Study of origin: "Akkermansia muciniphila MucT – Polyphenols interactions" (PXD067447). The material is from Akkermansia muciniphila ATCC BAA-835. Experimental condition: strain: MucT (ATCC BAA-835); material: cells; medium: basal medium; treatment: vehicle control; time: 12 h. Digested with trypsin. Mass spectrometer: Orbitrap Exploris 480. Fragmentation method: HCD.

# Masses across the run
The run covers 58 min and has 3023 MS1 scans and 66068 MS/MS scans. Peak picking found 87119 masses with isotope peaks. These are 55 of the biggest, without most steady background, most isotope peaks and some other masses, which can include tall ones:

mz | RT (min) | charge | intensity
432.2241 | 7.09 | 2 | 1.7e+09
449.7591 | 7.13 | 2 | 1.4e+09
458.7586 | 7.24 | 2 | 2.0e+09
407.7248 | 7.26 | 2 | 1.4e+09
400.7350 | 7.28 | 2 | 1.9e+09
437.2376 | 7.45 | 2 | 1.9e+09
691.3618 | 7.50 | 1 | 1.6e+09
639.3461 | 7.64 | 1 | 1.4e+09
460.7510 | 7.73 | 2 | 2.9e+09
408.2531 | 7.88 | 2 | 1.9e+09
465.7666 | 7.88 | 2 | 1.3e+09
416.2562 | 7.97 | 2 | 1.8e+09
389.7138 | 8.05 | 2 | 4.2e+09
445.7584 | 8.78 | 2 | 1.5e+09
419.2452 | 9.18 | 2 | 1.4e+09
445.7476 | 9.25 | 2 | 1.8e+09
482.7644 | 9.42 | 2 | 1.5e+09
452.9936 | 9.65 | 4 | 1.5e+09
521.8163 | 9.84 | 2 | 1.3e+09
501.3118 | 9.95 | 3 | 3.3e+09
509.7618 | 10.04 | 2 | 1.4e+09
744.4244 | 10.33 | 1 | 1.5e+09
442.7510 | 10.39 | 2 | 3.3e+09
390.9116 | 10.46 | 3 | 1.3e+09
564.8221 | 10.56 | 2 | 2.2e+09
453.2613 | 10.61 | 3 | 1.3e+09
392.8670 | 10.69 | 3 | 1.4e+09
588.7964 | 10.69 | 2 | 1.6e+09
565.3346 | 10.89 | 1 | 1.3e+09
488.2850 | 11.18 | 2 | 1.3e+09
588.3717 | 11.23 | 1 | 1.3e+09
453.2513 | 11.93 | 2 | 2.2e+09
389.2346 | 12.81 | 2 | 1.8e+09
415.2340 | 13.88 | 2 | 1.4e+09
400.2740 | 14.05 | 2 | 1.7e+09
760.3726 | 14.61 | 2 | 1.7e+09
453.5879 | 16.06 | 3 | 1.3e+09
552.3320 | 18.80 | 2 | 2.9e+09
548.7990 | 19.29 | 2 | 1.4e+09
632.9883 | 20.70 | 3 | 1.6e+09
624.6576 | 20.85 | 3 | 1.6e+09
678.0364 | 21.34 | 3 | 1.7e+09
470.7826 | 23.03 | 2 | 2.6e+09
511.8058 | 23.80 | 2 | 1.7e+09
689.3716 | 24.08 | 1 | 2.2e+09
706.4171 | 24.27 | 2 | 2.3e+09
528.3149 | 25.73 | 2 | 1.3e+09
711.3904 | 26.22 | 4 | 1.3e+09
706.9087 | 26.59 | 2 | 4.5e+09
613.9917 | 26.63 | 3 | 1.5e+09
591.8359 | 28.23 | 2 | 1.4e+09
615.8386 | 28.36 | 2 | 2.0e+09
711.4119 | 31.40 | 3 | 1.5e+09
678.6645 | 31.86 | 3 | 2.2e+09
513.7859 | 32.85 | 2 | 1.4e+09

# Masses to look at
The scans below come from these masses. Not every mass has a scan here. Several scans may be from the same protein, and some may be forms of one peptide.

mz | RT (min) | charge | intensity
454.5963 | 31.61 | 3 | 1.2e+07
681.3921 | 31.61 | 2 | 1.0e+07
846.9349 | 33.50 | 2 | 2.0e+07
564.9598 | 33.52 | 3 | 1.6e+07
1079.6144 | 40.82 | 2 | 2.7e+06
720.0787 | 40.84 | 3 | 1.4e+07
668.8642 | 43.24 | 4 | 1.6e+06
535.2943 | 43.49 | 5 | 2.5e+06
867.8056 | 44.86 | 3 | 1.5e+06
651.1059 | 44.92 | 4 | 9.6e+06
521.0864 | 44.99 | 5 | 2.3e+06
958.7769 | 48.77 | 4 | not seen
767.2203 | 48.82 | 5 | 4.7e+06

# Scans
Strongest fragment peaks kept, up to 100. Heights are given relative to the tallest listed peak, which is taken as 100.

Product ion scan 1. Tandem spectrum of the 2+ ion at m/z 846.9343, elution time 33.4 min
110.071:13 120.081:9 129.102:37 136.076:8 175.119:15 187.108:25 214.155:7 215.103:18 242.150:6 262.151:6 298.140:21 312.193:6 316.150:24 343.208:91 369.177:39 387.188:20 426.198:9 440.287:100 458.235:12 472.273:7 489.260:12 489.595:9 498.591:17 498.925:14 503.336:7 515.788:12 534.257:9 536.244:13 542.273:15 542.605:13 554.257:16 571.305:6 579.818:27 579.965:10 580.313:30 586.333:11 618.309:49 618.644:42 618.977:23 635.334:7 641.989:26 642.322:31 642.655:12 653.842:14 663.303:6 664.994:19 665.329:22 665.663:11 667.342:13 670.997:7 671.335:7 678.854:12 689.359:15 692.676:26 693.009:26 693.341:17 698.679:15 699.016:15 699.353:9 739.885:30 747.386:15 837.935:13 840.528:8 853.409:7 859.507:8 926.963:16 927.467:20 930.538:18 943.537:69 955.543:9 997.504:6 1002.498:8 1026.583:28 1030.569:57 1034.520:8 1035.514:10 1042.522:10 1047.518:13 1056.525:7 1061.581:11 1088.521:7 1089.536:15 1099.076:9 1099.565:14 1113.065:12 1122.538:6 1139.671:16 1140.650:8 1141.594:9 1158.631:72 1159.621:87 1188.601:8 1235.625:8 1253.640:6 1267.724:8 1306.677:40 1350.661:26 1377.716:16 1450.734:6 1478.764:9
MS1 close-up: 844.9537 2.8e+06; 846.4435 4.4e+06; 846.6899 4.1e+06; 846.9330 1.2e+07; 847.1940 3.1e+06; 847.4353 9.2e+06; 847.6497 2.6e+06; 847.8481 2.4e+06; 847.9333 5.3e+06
Candidate sequences:
* DVTAFESPFLKDPAR	very high
Source protein: Pyruvate kinase (Amuc_0431, B2UNF7)
Fragment matches: 120.081 immonium F, 175.119 y1, 187.108 a2, 215.103 b2, 298.140 b3-H2O, 316.150 b3, 343.208 y3, 369.177 b4-H2O, 387.188 b4, 458.235 y4, 472.273 y8++, 515.788 y9++, 534.257 b5, 571.305 y10-H2O++, 580.313 y10++, 586.333 y5, 653.842 y11++, 663.303 b6, 689.359 y12++, 739.885 y13++, 837.935 precursor-H2O++, 943.537 y8, 1030.569 y9, 1089.536 b10-H2O, 1141.594 y10-H2O, 1159.621 y10, 1235.625 b11, 1306.677 y11, 1350.661 b12, 1377.716 y12, 1478.764 y13

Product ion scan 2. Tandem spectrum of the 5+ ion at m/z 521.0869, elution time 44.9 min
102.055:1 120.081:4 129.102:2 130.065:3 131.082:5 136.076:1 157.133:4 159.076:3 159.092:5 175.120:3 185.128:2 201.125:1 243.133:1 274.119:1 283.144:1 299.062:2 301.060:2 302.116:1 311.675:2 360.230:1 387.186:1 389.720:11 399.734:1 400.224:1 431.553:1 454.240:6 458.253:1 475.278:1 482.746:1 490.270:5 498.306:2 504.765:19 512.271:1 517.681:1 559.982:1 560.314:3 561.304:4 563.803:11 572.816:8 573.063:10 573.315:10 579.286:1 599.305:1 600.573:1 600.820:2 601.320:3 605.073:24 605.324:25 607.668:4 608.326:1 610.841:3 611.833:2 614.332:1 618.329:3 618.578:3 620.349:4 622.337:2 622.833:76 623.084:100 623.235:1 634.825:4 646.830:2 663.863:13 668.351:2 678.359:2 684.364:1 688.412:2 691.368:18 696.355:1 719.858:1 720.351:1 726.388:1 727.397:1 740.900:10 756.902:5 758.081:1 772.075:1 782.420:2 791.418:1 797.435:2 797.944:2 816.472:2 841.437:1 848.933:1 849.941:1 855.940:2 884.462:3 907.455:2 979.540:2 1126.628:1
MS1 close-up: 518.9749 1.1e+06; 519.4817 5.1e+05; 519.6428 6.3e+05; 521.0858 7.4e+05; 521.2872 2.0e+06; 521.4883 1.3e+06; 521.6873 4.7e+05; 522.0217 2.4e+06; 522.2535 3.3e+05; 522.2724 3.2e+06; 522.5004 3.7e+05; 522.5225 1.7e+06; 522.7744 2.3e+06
Candidate sequences:
* IAEVRPDRLICDVLTEGVFGSRR	very high
Source protein: Pyruvate kinase (Amuc_0431, B2UNF7)
Fragment matches: 102.055 immonium E, 120.081 immonium F, 157.133 a2, 175.120 y1, 185.128 b2, 311.675 y5++, 389.720 y7++, 454.240 y8++, 458.253 y4-NH3, 475.278 y4, 498.306 internal DRLI, 504.765 y9++, 517.681 precursor-NH3^5, 561.304 y10++, 605.324 y5-NH3, 607.668 y16+++, 610.841 y11++, 622.337 y5, 668.351 y12++, 678.359 y18+++, 691.368 b12++, 719.858 y13++, 740.900 b13++, 797.435 b14++
Apparently also in the isolation window: SALDWWSLFYQKAEGKR [z=4] - 159.076 b2, 387.186 b4, 560.314 y5, 688.412 y6, 816.472 y7

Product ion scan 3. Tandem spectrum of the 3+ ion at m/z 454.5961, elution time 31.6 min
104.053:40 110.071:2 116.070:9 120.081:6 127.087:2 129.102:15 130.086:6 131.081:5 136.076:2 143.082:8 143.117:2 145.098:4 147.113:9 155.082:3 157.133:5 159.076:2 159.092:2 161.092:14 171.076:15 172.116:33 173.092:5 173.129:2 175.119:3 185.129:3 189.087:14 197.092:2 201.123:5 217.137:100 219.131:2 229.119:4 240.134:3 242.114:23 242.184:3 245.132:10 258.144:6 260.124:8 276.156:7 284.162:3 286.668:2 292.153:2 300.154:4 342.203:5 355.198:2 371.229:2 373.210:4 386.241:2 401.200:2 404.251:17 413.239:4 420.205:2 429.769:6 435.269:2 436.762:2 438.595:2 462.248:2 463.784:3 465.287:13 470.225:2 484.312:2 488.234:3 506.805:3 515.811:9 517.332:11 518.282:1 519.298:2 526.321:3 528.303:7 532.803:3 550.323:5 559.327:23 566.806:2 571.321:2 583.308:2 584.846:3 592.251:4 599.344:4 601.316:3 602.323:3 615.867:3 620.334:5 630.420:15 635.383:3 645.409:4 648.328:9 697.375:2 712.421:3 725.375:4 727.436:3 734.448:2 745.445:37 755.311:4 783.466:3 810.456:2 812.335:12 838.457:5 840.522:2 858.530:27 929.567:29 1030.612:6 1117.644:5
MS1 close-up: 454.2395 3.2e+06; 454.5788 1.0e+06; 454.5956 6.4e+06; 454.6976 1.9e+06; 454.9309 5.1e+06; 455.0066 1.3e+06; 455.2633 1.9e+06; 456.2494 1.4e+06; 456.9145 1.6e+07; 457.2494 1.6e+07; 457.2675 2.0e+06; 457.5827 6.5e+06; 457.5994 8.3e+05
Candidate sequences:
* MISTALDLLKEK	very high
Source protein: Pyruvate kinase (Amuc_0431, B2UNF7)
Fragment matches: 104.053 immonium M, 129.102 y1-H2O, 130.086 y1-NH3, 145.098 internal TA-CO, 147.113 y1, 155.082 internal TA-H2O, 157.133 internal AL-CO, 161.092 internal ST-CO, 171.076 internal ST-H2O, 173.092 internal TA, 173.129 internal IS-CO, 185.129 internal AL, 189.087 internal ST, 201.123 internal IS, 217.137 a2, 229.119 internal LD, 242.114 internal STA-H2O, 245.132 b2, 258.144 y2-H2O, 260.124 internal STA, 276.156 y2, 300.154 internal ALD, 342.203 internal LDL, 371.229 internal LKE, 373.210 internal ISTA, 386.241 y3-H2O, 401.200 internal TALD, 404.251 y3, 413.239 internal ALDL, 429.769 y7++, 465.287 y8++, 484.312 internal LLKE, 506.805 y9-H2O++, 515.811 y9++, 517.332 y4, 550.323 y10-H2O++, 559.327 y10++, 615.867 y11++, 630.420 y5, 727.436 y6-H2O, 745.445 y6, 840.522 y7-H2O, 858.530 y7, 929.567 y8, 1030.612 y9, 1117.644 y10

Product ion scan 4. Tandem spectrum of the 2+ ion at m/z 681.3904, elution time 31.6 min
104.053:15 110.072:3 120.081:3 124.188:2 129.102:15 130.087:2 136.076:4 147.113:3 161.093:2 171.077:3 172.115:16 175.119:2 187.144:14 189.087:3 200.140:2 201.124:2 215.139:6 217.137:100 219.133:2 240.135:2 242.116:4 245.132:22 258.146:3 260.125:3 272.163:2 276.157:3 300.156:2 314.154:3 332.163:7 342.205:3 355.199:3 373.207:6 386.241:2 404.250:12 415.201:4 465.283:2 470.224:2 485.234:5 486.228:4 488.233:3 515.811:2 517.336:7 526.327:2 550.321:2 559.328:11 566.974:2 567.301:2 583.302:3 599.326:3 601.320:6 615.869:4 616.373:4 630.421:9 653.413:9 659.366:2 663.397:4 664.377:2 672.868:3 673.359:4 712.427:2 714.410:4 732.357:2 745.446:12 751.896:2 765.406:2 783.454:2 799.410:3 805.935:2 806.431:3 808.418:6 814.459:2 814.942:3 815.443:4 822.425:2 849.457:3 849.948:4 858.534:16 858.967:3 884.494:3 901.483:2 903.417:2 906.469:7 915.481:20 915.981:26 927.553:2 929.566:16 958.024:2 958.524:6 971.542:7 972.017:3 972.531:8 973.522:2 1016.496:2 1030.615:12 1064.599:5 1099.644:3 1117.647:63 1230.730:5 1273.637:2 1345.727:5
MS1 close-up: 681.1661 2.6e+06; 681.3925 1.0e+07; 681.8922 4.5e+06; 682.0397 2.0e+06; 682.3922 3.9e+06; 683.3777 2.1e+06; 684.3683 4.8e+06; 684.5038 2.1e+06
The same neutral mass as scan 3, at another charge and at about the same time. The peaks in common include scan 3's y7, y8, y8++, y9, y9++, y10, y10++ and y11++.
Candidate sequences:
* MISTALDLLKEK	very high
Source protein: Pyruvate kinase (Amuc_0431, B2UNF7)
Fragment matches: 104.053 immonium M, 129.102 y1-H2O, 130.087 y1-NH3, 147.113 y1, 161.093 internal ST-CO, 171.077 internal ST-H2O, 189.087 internal ST, 201.124 internal IS, 217.137 a2, 242.116 internal STA-H2O, 245.132 b2, 258.146 y2-H2O, 260.125 internal STA, 276.157 y2, 300.156 internal ALD, 314.154 b3-H2O, 332.163 b3, 342.205 internal LDL, 373.207 internal ISTA, 386.241 y3-H2O, 404.250 y3, 415.201 b4-H2O, 465.283 y8++, 515.811 y9++, 517.336 y4, 550.321 y10-H2O++, 559.328 y10++, 599.326 b6-H2O, 615.869 y11++, 616.373 y11++ isotope, 630.421 y5, 732.357 b7, 745.446 y6, 858.534 y7, 929.566 y8, 958.524 b9, 1030.615 y9, 1099.644 y10-H2O, 1117.647 y10, 1230.730 y11

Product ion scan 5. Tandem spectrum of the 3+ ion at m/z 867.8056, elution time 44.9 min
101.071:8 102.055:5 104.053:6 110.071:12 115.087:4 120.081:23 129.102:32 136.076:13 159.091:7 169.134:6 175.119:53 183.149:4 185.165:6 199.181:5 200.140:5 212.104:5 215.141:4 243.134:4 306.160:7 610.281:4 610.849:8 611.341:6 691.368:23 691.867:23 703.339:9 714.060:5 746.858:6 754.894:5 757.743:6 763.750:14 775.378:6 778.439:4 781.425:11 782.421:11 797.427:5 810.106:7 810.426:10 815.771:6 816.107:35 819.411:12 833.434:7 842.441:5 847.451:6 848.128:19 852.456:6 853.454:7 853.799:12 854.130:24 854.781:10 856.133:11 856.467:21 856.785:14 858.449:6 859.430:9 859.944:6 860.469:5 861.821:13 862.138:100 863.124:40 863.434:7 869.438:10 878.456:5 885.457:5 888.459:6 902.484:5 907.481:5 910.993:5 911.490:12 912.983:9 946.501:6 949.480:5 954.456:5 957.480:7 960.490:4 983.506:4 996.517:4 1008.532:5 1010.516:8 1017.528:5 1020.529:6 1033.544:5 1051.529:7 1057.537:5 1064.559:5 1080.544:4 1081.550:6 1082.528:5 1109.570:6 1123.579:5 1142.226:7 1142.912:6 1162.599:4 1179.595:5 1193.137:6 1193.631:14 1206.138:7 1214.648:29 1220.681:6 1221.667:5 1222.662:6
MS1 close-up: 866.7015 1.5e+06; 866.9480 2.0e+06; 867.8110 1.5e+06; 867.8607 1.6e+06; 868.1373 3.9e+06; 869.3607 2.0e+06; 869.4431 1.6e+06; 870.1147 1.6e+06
Same neutral mass as scan 2, in a different charge state and at about the same time. Shared peaks include scan 2's b12++, y1 and y11++.
Candidate sequences:
* IAEVRPDRLICDVLTEGVFGSRR	high
Source protein: Pyruvate kinase (Amuc_0431, B2UNF7)
Fragment matches: 102.055 immonium E, 120.081 immonium F, 175.119 y1, 610.849 y11++, 691.368 b12++, 691.867 b12++ isotope, 778.439 y7, 781.425 b7, 861.821 precursor-H2O+++, 862.138 precursor-NH3+++, 902.484 y16-NH3++, 907.481 y8, 910.993 y16++, 1008.532 y9, 1220.681 y11

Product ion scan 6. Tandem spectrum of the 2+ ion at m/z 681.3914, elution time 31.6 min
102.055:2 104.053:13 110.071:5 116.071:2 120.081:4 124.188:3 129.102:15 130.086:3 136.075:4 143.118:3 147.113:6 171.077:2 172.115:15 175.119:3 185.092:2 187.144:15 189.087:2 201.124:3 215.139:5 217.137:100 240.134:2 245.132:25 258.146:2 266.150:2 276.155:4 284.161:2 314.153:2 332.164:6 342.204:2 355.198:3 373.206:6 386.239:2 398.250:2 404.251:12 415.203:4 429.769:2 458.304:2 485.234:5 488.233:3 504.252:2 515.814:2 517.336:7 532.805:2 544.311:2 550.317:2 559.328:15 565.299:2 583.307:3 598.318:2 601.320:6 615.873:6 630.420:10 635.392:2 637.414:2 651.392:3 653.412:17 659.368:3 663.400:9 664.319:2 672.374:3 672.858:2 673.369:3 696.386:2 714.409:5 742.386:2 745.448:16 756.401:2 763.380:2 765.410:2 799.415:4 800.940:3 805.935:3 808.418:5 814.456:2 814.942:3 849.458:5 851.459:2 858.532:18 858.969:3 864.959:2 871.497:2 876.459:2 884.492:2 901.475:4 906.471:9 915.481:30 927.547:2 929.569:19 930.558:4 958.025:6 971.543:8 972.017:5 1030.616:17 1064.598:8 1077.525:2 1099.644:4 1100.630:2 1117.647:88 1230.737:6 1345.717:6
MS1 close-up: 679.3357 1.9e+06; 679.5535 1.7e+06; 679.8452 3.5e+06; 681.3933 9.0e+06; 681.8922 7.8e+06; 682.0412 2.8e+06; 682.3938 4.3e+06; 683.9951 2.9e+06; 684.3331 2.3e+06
The same neutral mass as scan 3, in a different charge state and at about the same time. Shared peaks include scan 3's y7, y7++, y8, y9, y9++, y10, y10++ and y11++.
Candidate sequences:
* MISTALDLLKEK	very high
Source protein: Pyruvate kinase (Amuc_0431, B2UNF7)
Fragment matches: 102.055 immonium E, 104.053 immonium M, 129.102 y1-H2O, 130.086 y1-NH3, 147.113 y1, 171.077 internal ST-H2O, 189.087 internal ST, 201.124 internal IS, 217.137 a2, 245.132 b2, 258.146 y2-H2O, 276.155 y2, 314.153 b3-H2O, 332.164 b3, 342.204 internal LDL, 373.206 internal ISTA, 386.239 y3-H2O, 404.251 y3, 415.203 b4-H2O, 429.769 y7++, 504.252 b5, 515.814 y9++, 517.336 y4, 550.317 y10-H2O++, 559.328 y10++, 615.873 y11++, 630.420 y5, 745.448 y6, 858.532 y7, 929.569 y8, 1030.616 y9, 1099.644 y10-H2O, 1100.630 y10-NH3, 1117.647 y10, 1230.737 y11

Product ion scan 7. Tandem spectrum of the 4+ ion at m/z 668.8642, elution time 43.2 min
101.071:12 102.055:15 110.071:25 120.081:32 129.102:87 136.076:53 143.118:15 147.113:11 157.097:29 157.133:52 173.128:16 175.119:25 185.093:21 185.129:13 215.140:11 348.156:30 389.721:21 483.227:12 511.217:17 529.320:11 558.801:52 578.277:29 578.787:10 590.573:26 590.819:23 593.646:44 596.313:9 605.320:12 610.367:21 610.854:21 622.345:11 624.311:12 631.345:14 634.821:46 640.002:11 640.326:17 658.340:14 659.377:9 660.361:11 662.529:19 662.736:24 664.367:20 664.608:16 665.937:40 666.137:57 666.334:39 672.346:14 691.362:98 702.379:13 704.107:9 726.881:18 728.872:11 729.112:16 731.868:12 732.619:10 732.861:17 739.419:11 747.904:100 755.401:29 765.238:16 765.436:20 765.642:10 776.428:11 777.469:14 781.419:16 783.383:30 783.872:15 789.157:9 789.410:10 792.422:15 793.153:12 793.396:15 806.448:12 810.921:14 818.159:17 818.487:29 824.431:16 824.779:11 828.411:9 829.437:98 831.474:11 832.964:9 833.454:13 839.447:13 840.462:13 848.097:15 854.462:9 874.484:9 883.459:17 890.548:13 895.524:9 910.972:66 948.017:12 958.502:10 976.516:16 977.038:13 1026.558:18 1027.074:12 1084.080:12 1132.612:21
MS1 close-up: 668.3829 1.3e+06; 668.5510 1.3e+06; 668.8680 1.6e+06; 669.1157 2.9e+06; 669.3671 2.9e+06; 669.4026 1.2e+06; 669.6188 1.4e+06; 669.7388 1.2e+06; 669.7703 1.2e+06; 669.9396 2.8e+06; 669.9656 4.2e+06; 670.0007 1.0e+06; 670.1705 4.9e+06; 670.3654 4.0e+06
Candidate sequences:
* IAEVRPDRLIC[Propionamide]DVLTEGVFGSRR	very low
Source protein: Pyruvate kinase (Amuc_0431, B2UNF7), if the peptide is right
Fragment matches: 102.055 immonium E, 120.081 immonium F, 157.133 a2, 175.119 y1, 185.129 b2, 389.721 y7++, 590.573 y20++++, 590.819 y20++++ isotope, 605.320 y5-NH3, 622.345 y5, 631.345 y16+++, 660.361 b11-H2O++, 664.367 precursor-H2O++++, 664.608 precursor-NH3++++, 726.881 b12++, 776.428 b13++, 781.419 b7, 832.964 b14++, 833.454 b22+++, 874.484 b15-H2O++, 948.017 b16++, 976.516 b17++

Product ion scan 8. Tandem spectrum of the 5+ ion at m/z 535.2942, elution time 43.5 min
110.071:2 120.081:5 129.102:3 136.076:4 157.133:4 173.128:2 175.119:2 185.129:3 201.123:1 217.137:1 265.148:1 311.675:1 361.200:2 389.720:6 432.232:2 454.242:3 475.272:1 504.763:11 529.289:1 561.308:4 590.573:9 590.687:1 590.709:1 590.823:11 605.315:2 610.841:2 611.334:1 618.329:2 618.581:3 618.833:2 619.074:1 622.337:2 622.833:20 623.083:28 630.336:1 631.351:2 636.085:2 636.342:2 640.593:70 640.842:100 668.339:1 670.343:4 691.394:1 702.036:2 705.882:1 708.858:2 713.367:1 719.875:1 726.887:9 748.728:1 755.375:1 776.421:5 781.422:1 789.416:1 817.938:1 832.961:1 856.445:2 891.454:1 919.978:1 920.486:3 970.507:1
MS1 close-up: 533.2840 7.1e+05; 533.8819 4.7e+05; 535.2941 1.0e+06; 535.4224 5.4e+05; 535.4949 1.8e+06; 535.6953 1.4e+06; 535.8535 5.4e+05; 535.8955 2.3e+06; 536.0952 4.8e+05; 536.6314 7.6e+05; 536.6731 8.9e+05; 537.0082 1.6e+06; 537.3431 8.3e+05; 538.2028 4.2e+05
Relative to scan 2, the neutral mass is about 71.04 Da heavier. Shared peaks include that scan's y4, y5, y5++, y7++, y8++, y9++, y10++ and y11++. Shifted by that mass, divided by the ion's charge: scan 2's b12++ to 726.887, b13++ to 776.421, b14++ to 832.961, y13++ to 755.375, y16+++ to 631.351.
Candidate sequences:
* IAEVRPDRLIC[Propionamide]DVLTEGVFGSRR	moderate
Source protein: Pyruvate kinase (Amuc_0431, B2UNF7), if the peptide is right
Fragment matches: 120.081 immonium F, 157.133 a2, 175.119 y1, 185.129 b2, 311.675 y5++, 389.720 y7++, 454.242 y8++, 475.272 y4, 504.763 y9++, 561.308 y10++, 605.315 y5-NH3, 610.841 y11++, 622.337 y5, 631.351 y16+++, 702.036 y18+++, 726.887 b12++, 755.375 y13++, 776.421 b13++, 781.422 b7, 832.961 b14++

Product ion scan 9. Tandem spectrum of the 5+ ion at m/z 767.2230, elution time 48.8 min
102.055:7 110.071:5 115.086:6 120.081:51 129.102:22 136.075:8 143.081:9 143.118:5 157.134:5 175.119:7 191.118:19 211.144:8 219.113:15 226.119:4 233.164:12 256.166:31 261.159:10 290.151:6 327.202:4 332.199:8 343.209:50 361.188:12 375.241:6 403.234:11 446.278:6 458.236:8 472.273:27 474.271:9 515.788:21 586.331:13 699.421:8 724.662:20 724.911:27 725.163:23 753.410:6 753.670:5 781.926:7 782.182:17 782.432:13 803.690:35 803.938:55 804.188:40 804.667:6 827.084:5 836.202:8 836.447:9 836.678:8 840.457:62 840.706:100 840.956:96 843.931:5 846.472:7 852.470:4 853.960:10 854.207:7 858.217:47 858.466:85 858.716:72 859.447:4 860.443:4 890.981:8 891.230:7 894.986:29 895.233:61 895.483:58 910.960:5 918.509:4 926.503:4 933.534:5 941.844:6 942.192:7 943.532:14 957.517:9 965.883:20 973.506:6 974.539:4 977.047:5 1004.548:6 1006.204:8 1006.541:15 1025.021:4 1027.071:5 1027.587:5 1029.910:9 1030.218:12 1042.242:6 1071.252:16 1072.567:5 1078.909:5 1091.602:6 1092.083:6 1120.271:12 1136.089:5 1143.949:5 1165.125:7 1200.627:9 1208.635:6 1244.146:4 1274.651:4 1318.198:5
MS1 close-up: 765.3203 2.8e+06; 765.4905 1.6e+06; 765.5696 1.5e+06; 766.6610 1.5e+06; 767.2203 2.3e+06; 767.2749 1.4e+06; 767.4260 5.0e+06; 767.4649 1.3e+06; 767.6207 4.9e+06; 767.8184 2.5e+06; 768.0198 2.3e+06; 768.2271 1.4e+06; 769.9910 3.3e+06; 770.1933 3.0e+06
Relative to scan 1, the neutral mass is about 2139.22 Da heavier. Shared peaks include that scan's y1, y3, y4, y5, y8, y8++ and y9++.
Candidate sequences:
* AAIFAFSNDPVVVRQLALARDVTAFESPFLKDPAR	high
Source protein: Pyruvate kinase (Amuc_0431, B2UNF7)
Fragment matches: 102.055 immonium E, 115.086 a2, 120.081 immonium F, 143.081 b2, 175.119 y1, 256.166 b3, 332.199 internal AIF, 343.209 y3, 375.241 a4, 403.234 b4, 446.278 a5, 458.236 y4, 472.273 y8++, 474.271 b5, 515.788 y9++, 586.331 y5, 699.421 y6, 782.432 y21+++, 926.503 y8-NH3, 933.534 y25+++, 943.532 y8, 965.883 y26+++, 1042.242 y28+++, 1071.252 y29+++, 1120.271 y30+++, 1143.949 y31+++

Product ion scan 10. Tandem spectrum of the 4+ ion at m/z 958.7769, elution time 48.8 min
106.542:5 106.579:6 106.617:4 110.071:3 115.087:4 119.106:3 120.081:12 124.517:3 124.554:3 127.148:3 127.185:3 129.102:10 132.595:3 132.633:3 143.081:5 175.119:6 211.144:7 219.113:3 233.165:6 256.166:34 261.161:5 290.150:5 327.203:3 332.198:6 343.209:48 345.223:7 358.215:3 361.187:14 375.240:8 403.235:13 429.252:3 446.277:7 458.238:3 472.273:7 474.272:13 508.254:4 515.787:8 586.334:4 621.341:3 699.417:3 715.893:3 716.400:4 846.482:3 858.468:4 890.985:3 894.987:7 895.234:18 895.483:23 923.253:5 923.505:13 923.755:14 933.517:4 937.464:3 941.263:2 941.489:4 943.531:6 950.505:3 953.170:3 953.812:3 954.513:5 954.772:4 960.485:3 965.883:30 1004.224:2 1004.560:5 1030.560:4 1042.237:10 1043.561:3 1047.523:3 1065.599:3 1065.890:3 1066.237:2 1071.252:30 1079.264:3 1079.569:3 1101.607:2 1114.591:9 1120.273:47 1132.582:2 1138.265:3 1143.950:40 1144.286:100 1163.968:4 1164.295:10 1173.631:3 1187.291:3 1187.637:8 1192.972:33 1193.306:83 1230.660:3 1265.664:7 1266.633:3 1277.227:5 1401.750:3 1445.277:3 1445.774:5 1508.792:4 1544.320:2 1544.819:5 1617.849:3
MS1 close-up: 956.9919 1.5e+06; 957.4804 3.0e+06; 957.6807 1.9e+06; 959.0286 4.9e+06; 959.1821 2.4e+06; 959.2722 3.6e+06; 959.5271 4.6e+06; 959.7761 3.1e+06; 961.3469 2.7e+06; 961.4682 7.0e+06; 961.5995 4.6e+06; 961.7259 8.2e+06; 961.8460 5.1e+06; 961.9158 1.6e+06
Same neutral mass as scan 9, in a different charge state and at about the same time. Shared peaks include scan 9's y8++, y9++, y25+++, y26+++, y28+++, y29+++, y30+++ and y31+++.
Candidate sequences:
* AAIFAFSNDPVVVRQLALARDVTAFESPFLKDPAR	high
Source protein: Pyruvate kinase (Amuc_0431, B2UNF7)
Fragment matches: 115.087 a2, 120.081 immonium F, 143.081 b2, 175.119 y1, 219.113 internal FA, 233.165 internal IF-CO, 256.166 b3, 261.161 internal IF, 332.198 internal AIF, 343.209 y3, 358.215 internal PFL, 375.240 a4, 403.235 b4, 446.277 a5, 458.238 y4, 472.273 y8++, 474.272 b5, 515.787 y9++, 586.334 y5, 621.341 b6, 699.417 y6, 846.482 y7, 894.987 y32++++, 895.234 y32++++ isotope, 895.483 y32++++ 2nd isotope, 923.253 y33++++, 923.505 y33++++ isotope, 923.755 y33++++ 2nd isotope, 933.517 y25+++, 943.531 y8, 954.513 precursor-NH3++++, 954.772 precursor-NH3++++ isotope, 965.883 y26+++, 1004.224 y27+++, 1004.560 y27+++ isotope, 1030.560 y9, 1042.237 y28+++, 1043.561 y19-H2O++, 1071.252 y29+++, 1120.273 y30+++, 1143.950 y31+++, 1144.286 y31+++ isotope, 1163.968 b32+++, 1164.295 b32+++ isotope, 1192.972 y32+++, 1193.306 y32+++ isotope, 1230.660 y33+++, 1401.750 b26++, 1445.277 b27++, 1445.774 b27++ isotope

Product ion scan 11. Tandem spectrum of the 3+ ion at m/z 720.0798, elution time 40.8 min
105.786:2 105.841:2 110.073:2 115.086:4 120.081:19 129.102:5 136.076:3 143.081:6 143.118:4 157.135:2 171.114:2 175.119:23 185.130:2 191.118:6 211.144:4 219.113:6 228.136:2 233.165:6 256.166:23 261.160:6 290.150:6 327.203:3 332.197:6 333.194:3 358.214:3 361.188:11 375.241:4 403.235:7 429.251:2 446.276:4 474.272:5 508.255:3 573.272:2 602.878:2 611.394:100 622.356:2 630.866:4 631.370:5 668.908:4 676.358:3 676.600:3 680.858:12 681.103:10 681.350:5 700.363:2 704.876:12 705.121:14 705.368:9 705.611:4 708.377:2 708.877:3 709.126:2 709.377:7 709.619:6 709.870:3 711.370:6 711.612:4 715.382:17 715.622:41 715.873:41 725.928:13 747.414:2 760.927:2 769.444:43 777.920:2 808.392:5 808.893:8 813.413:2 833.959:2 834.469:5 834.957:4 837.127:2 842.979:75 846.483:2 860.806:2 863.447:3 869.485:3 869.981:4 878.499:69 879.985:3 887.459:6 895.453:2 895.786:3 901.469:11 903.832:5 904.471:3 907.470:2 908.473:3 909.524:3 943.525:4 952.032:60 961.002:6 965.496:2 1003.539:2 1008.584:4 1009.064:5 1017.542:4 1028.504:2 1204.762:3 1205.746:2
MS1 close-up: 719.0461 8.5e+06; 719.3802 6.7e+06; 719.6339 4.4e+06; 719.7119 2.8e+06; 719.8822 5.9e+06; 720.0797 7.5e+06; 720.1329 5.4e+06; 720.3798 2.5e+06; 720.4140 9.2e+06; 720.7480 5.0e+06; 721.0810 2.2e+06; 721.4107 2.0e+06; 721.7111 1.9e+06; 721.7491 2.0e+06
Compared with scan 10, the neutral mass is about 1673.86 Da lighter. Recurring here: scan 10's b2, b3, b4, b5 and y1.
Candidate sequences:
* AAIFAFSNDPVVVRQLALAR	high
Source protein: Pyruvate kinase (Amuc_0431, B2UNF7)
Fragment matches: 115.086 a2, 120.081 immonium F, 143.081 b2, 157.135 internal AI-CO, 175.119 y1, 185.130 internal AI, 191.118 internal FA-CO, 219.113 internal FA, 233.165 internal IF-CO, 256.166 b3, 261.160 internal IF, 332.197 internal AIF, 375.241 a4, 403.235 b4, 446.276 a5, 474.272 b5, 602.878 y11-NH3++, 611.394 y11++, 668.908 y12++, 708.377 b7, 725.928 y13++, 760.927 y14-NH3++, 769.444 y14++, 834.469 y15-NH3++, 842.979 y15++, 869.485 y16-H2O++, 869.981 y16-NH3++, 878.499 y16++, 943.525 y17-NH3++, 952.032 y17++, 1204.762 y11-NH3

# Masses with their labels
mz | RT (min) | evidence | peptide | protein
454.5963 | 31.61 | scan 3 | MISTALDLLKEK | Pyruvate kinase (B2UNF7)
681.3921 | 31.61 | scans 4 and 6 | MISTALDLLKEK | Pyruvate kinase (B2UNF7)
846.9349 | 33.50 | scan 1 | DVTAFESPFLKDPAR | Pyruvate kinase (B2UNF7)
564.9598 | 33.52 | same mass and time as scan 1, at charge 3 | DVTAFESPFLKDPAR | Pyruvate kinase (B2UNF7)
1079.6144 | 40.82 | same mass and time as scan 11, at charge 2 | AAIFAFSNDPVVVRQLALAR | Pyruvate kinase (B2UNF7)
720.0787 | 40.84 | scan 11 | AAIFAFSNDPVVVRQLALAR | Pyruvate kinase (B2UNF7)
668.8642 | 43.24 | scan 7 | IAEVRPDRLIC[Propionamide]DVLTEGVFGSRR (only a guess) | Pyruvate kinase (B2UNF7), if the peptide is right
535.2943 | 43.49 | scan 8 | IAEVRPDRLIC[Propionamide]DVLTEGVFGSRR (uncertain) | Pyruvate kinase (B2UNF7), if the peptide is right
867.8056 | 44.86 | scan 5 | IAEVRPDRLICDVLTEGVFGSRR | Pyruvate kinase (B2UNF7)
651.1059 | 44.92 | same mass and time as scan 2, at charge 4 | IAEVRPDRLICDVLTEGVFGSRR | Pyruvate kinase (B2UNF7)
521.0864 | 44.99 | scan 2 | IAEVRPDRLICDVLTEGVFGSRR | Pyruvate kinase (B2UNF7)
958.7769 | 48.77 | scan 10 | AAIFAFSNDPVVVRQLALARDVTAFESPFLKDPAR | Pyruvate kinase (B2UNF7)
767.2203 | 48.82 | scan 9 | AAIFAFSNDPVVVRQLALARDVTAFESPFLKDPAR | Pyruvate kinase (B2UNF7)

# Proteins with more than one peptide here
- Scans 1, 2, 3, 4, 5, 6, 9, 10 and 11: 5 peptides of Pyruvate kinase (Amuc_0431, B2UNF7). These scans cover residues 138-160 and 396-442 of its 473 residues. Scans 7 and 8 may belong here too.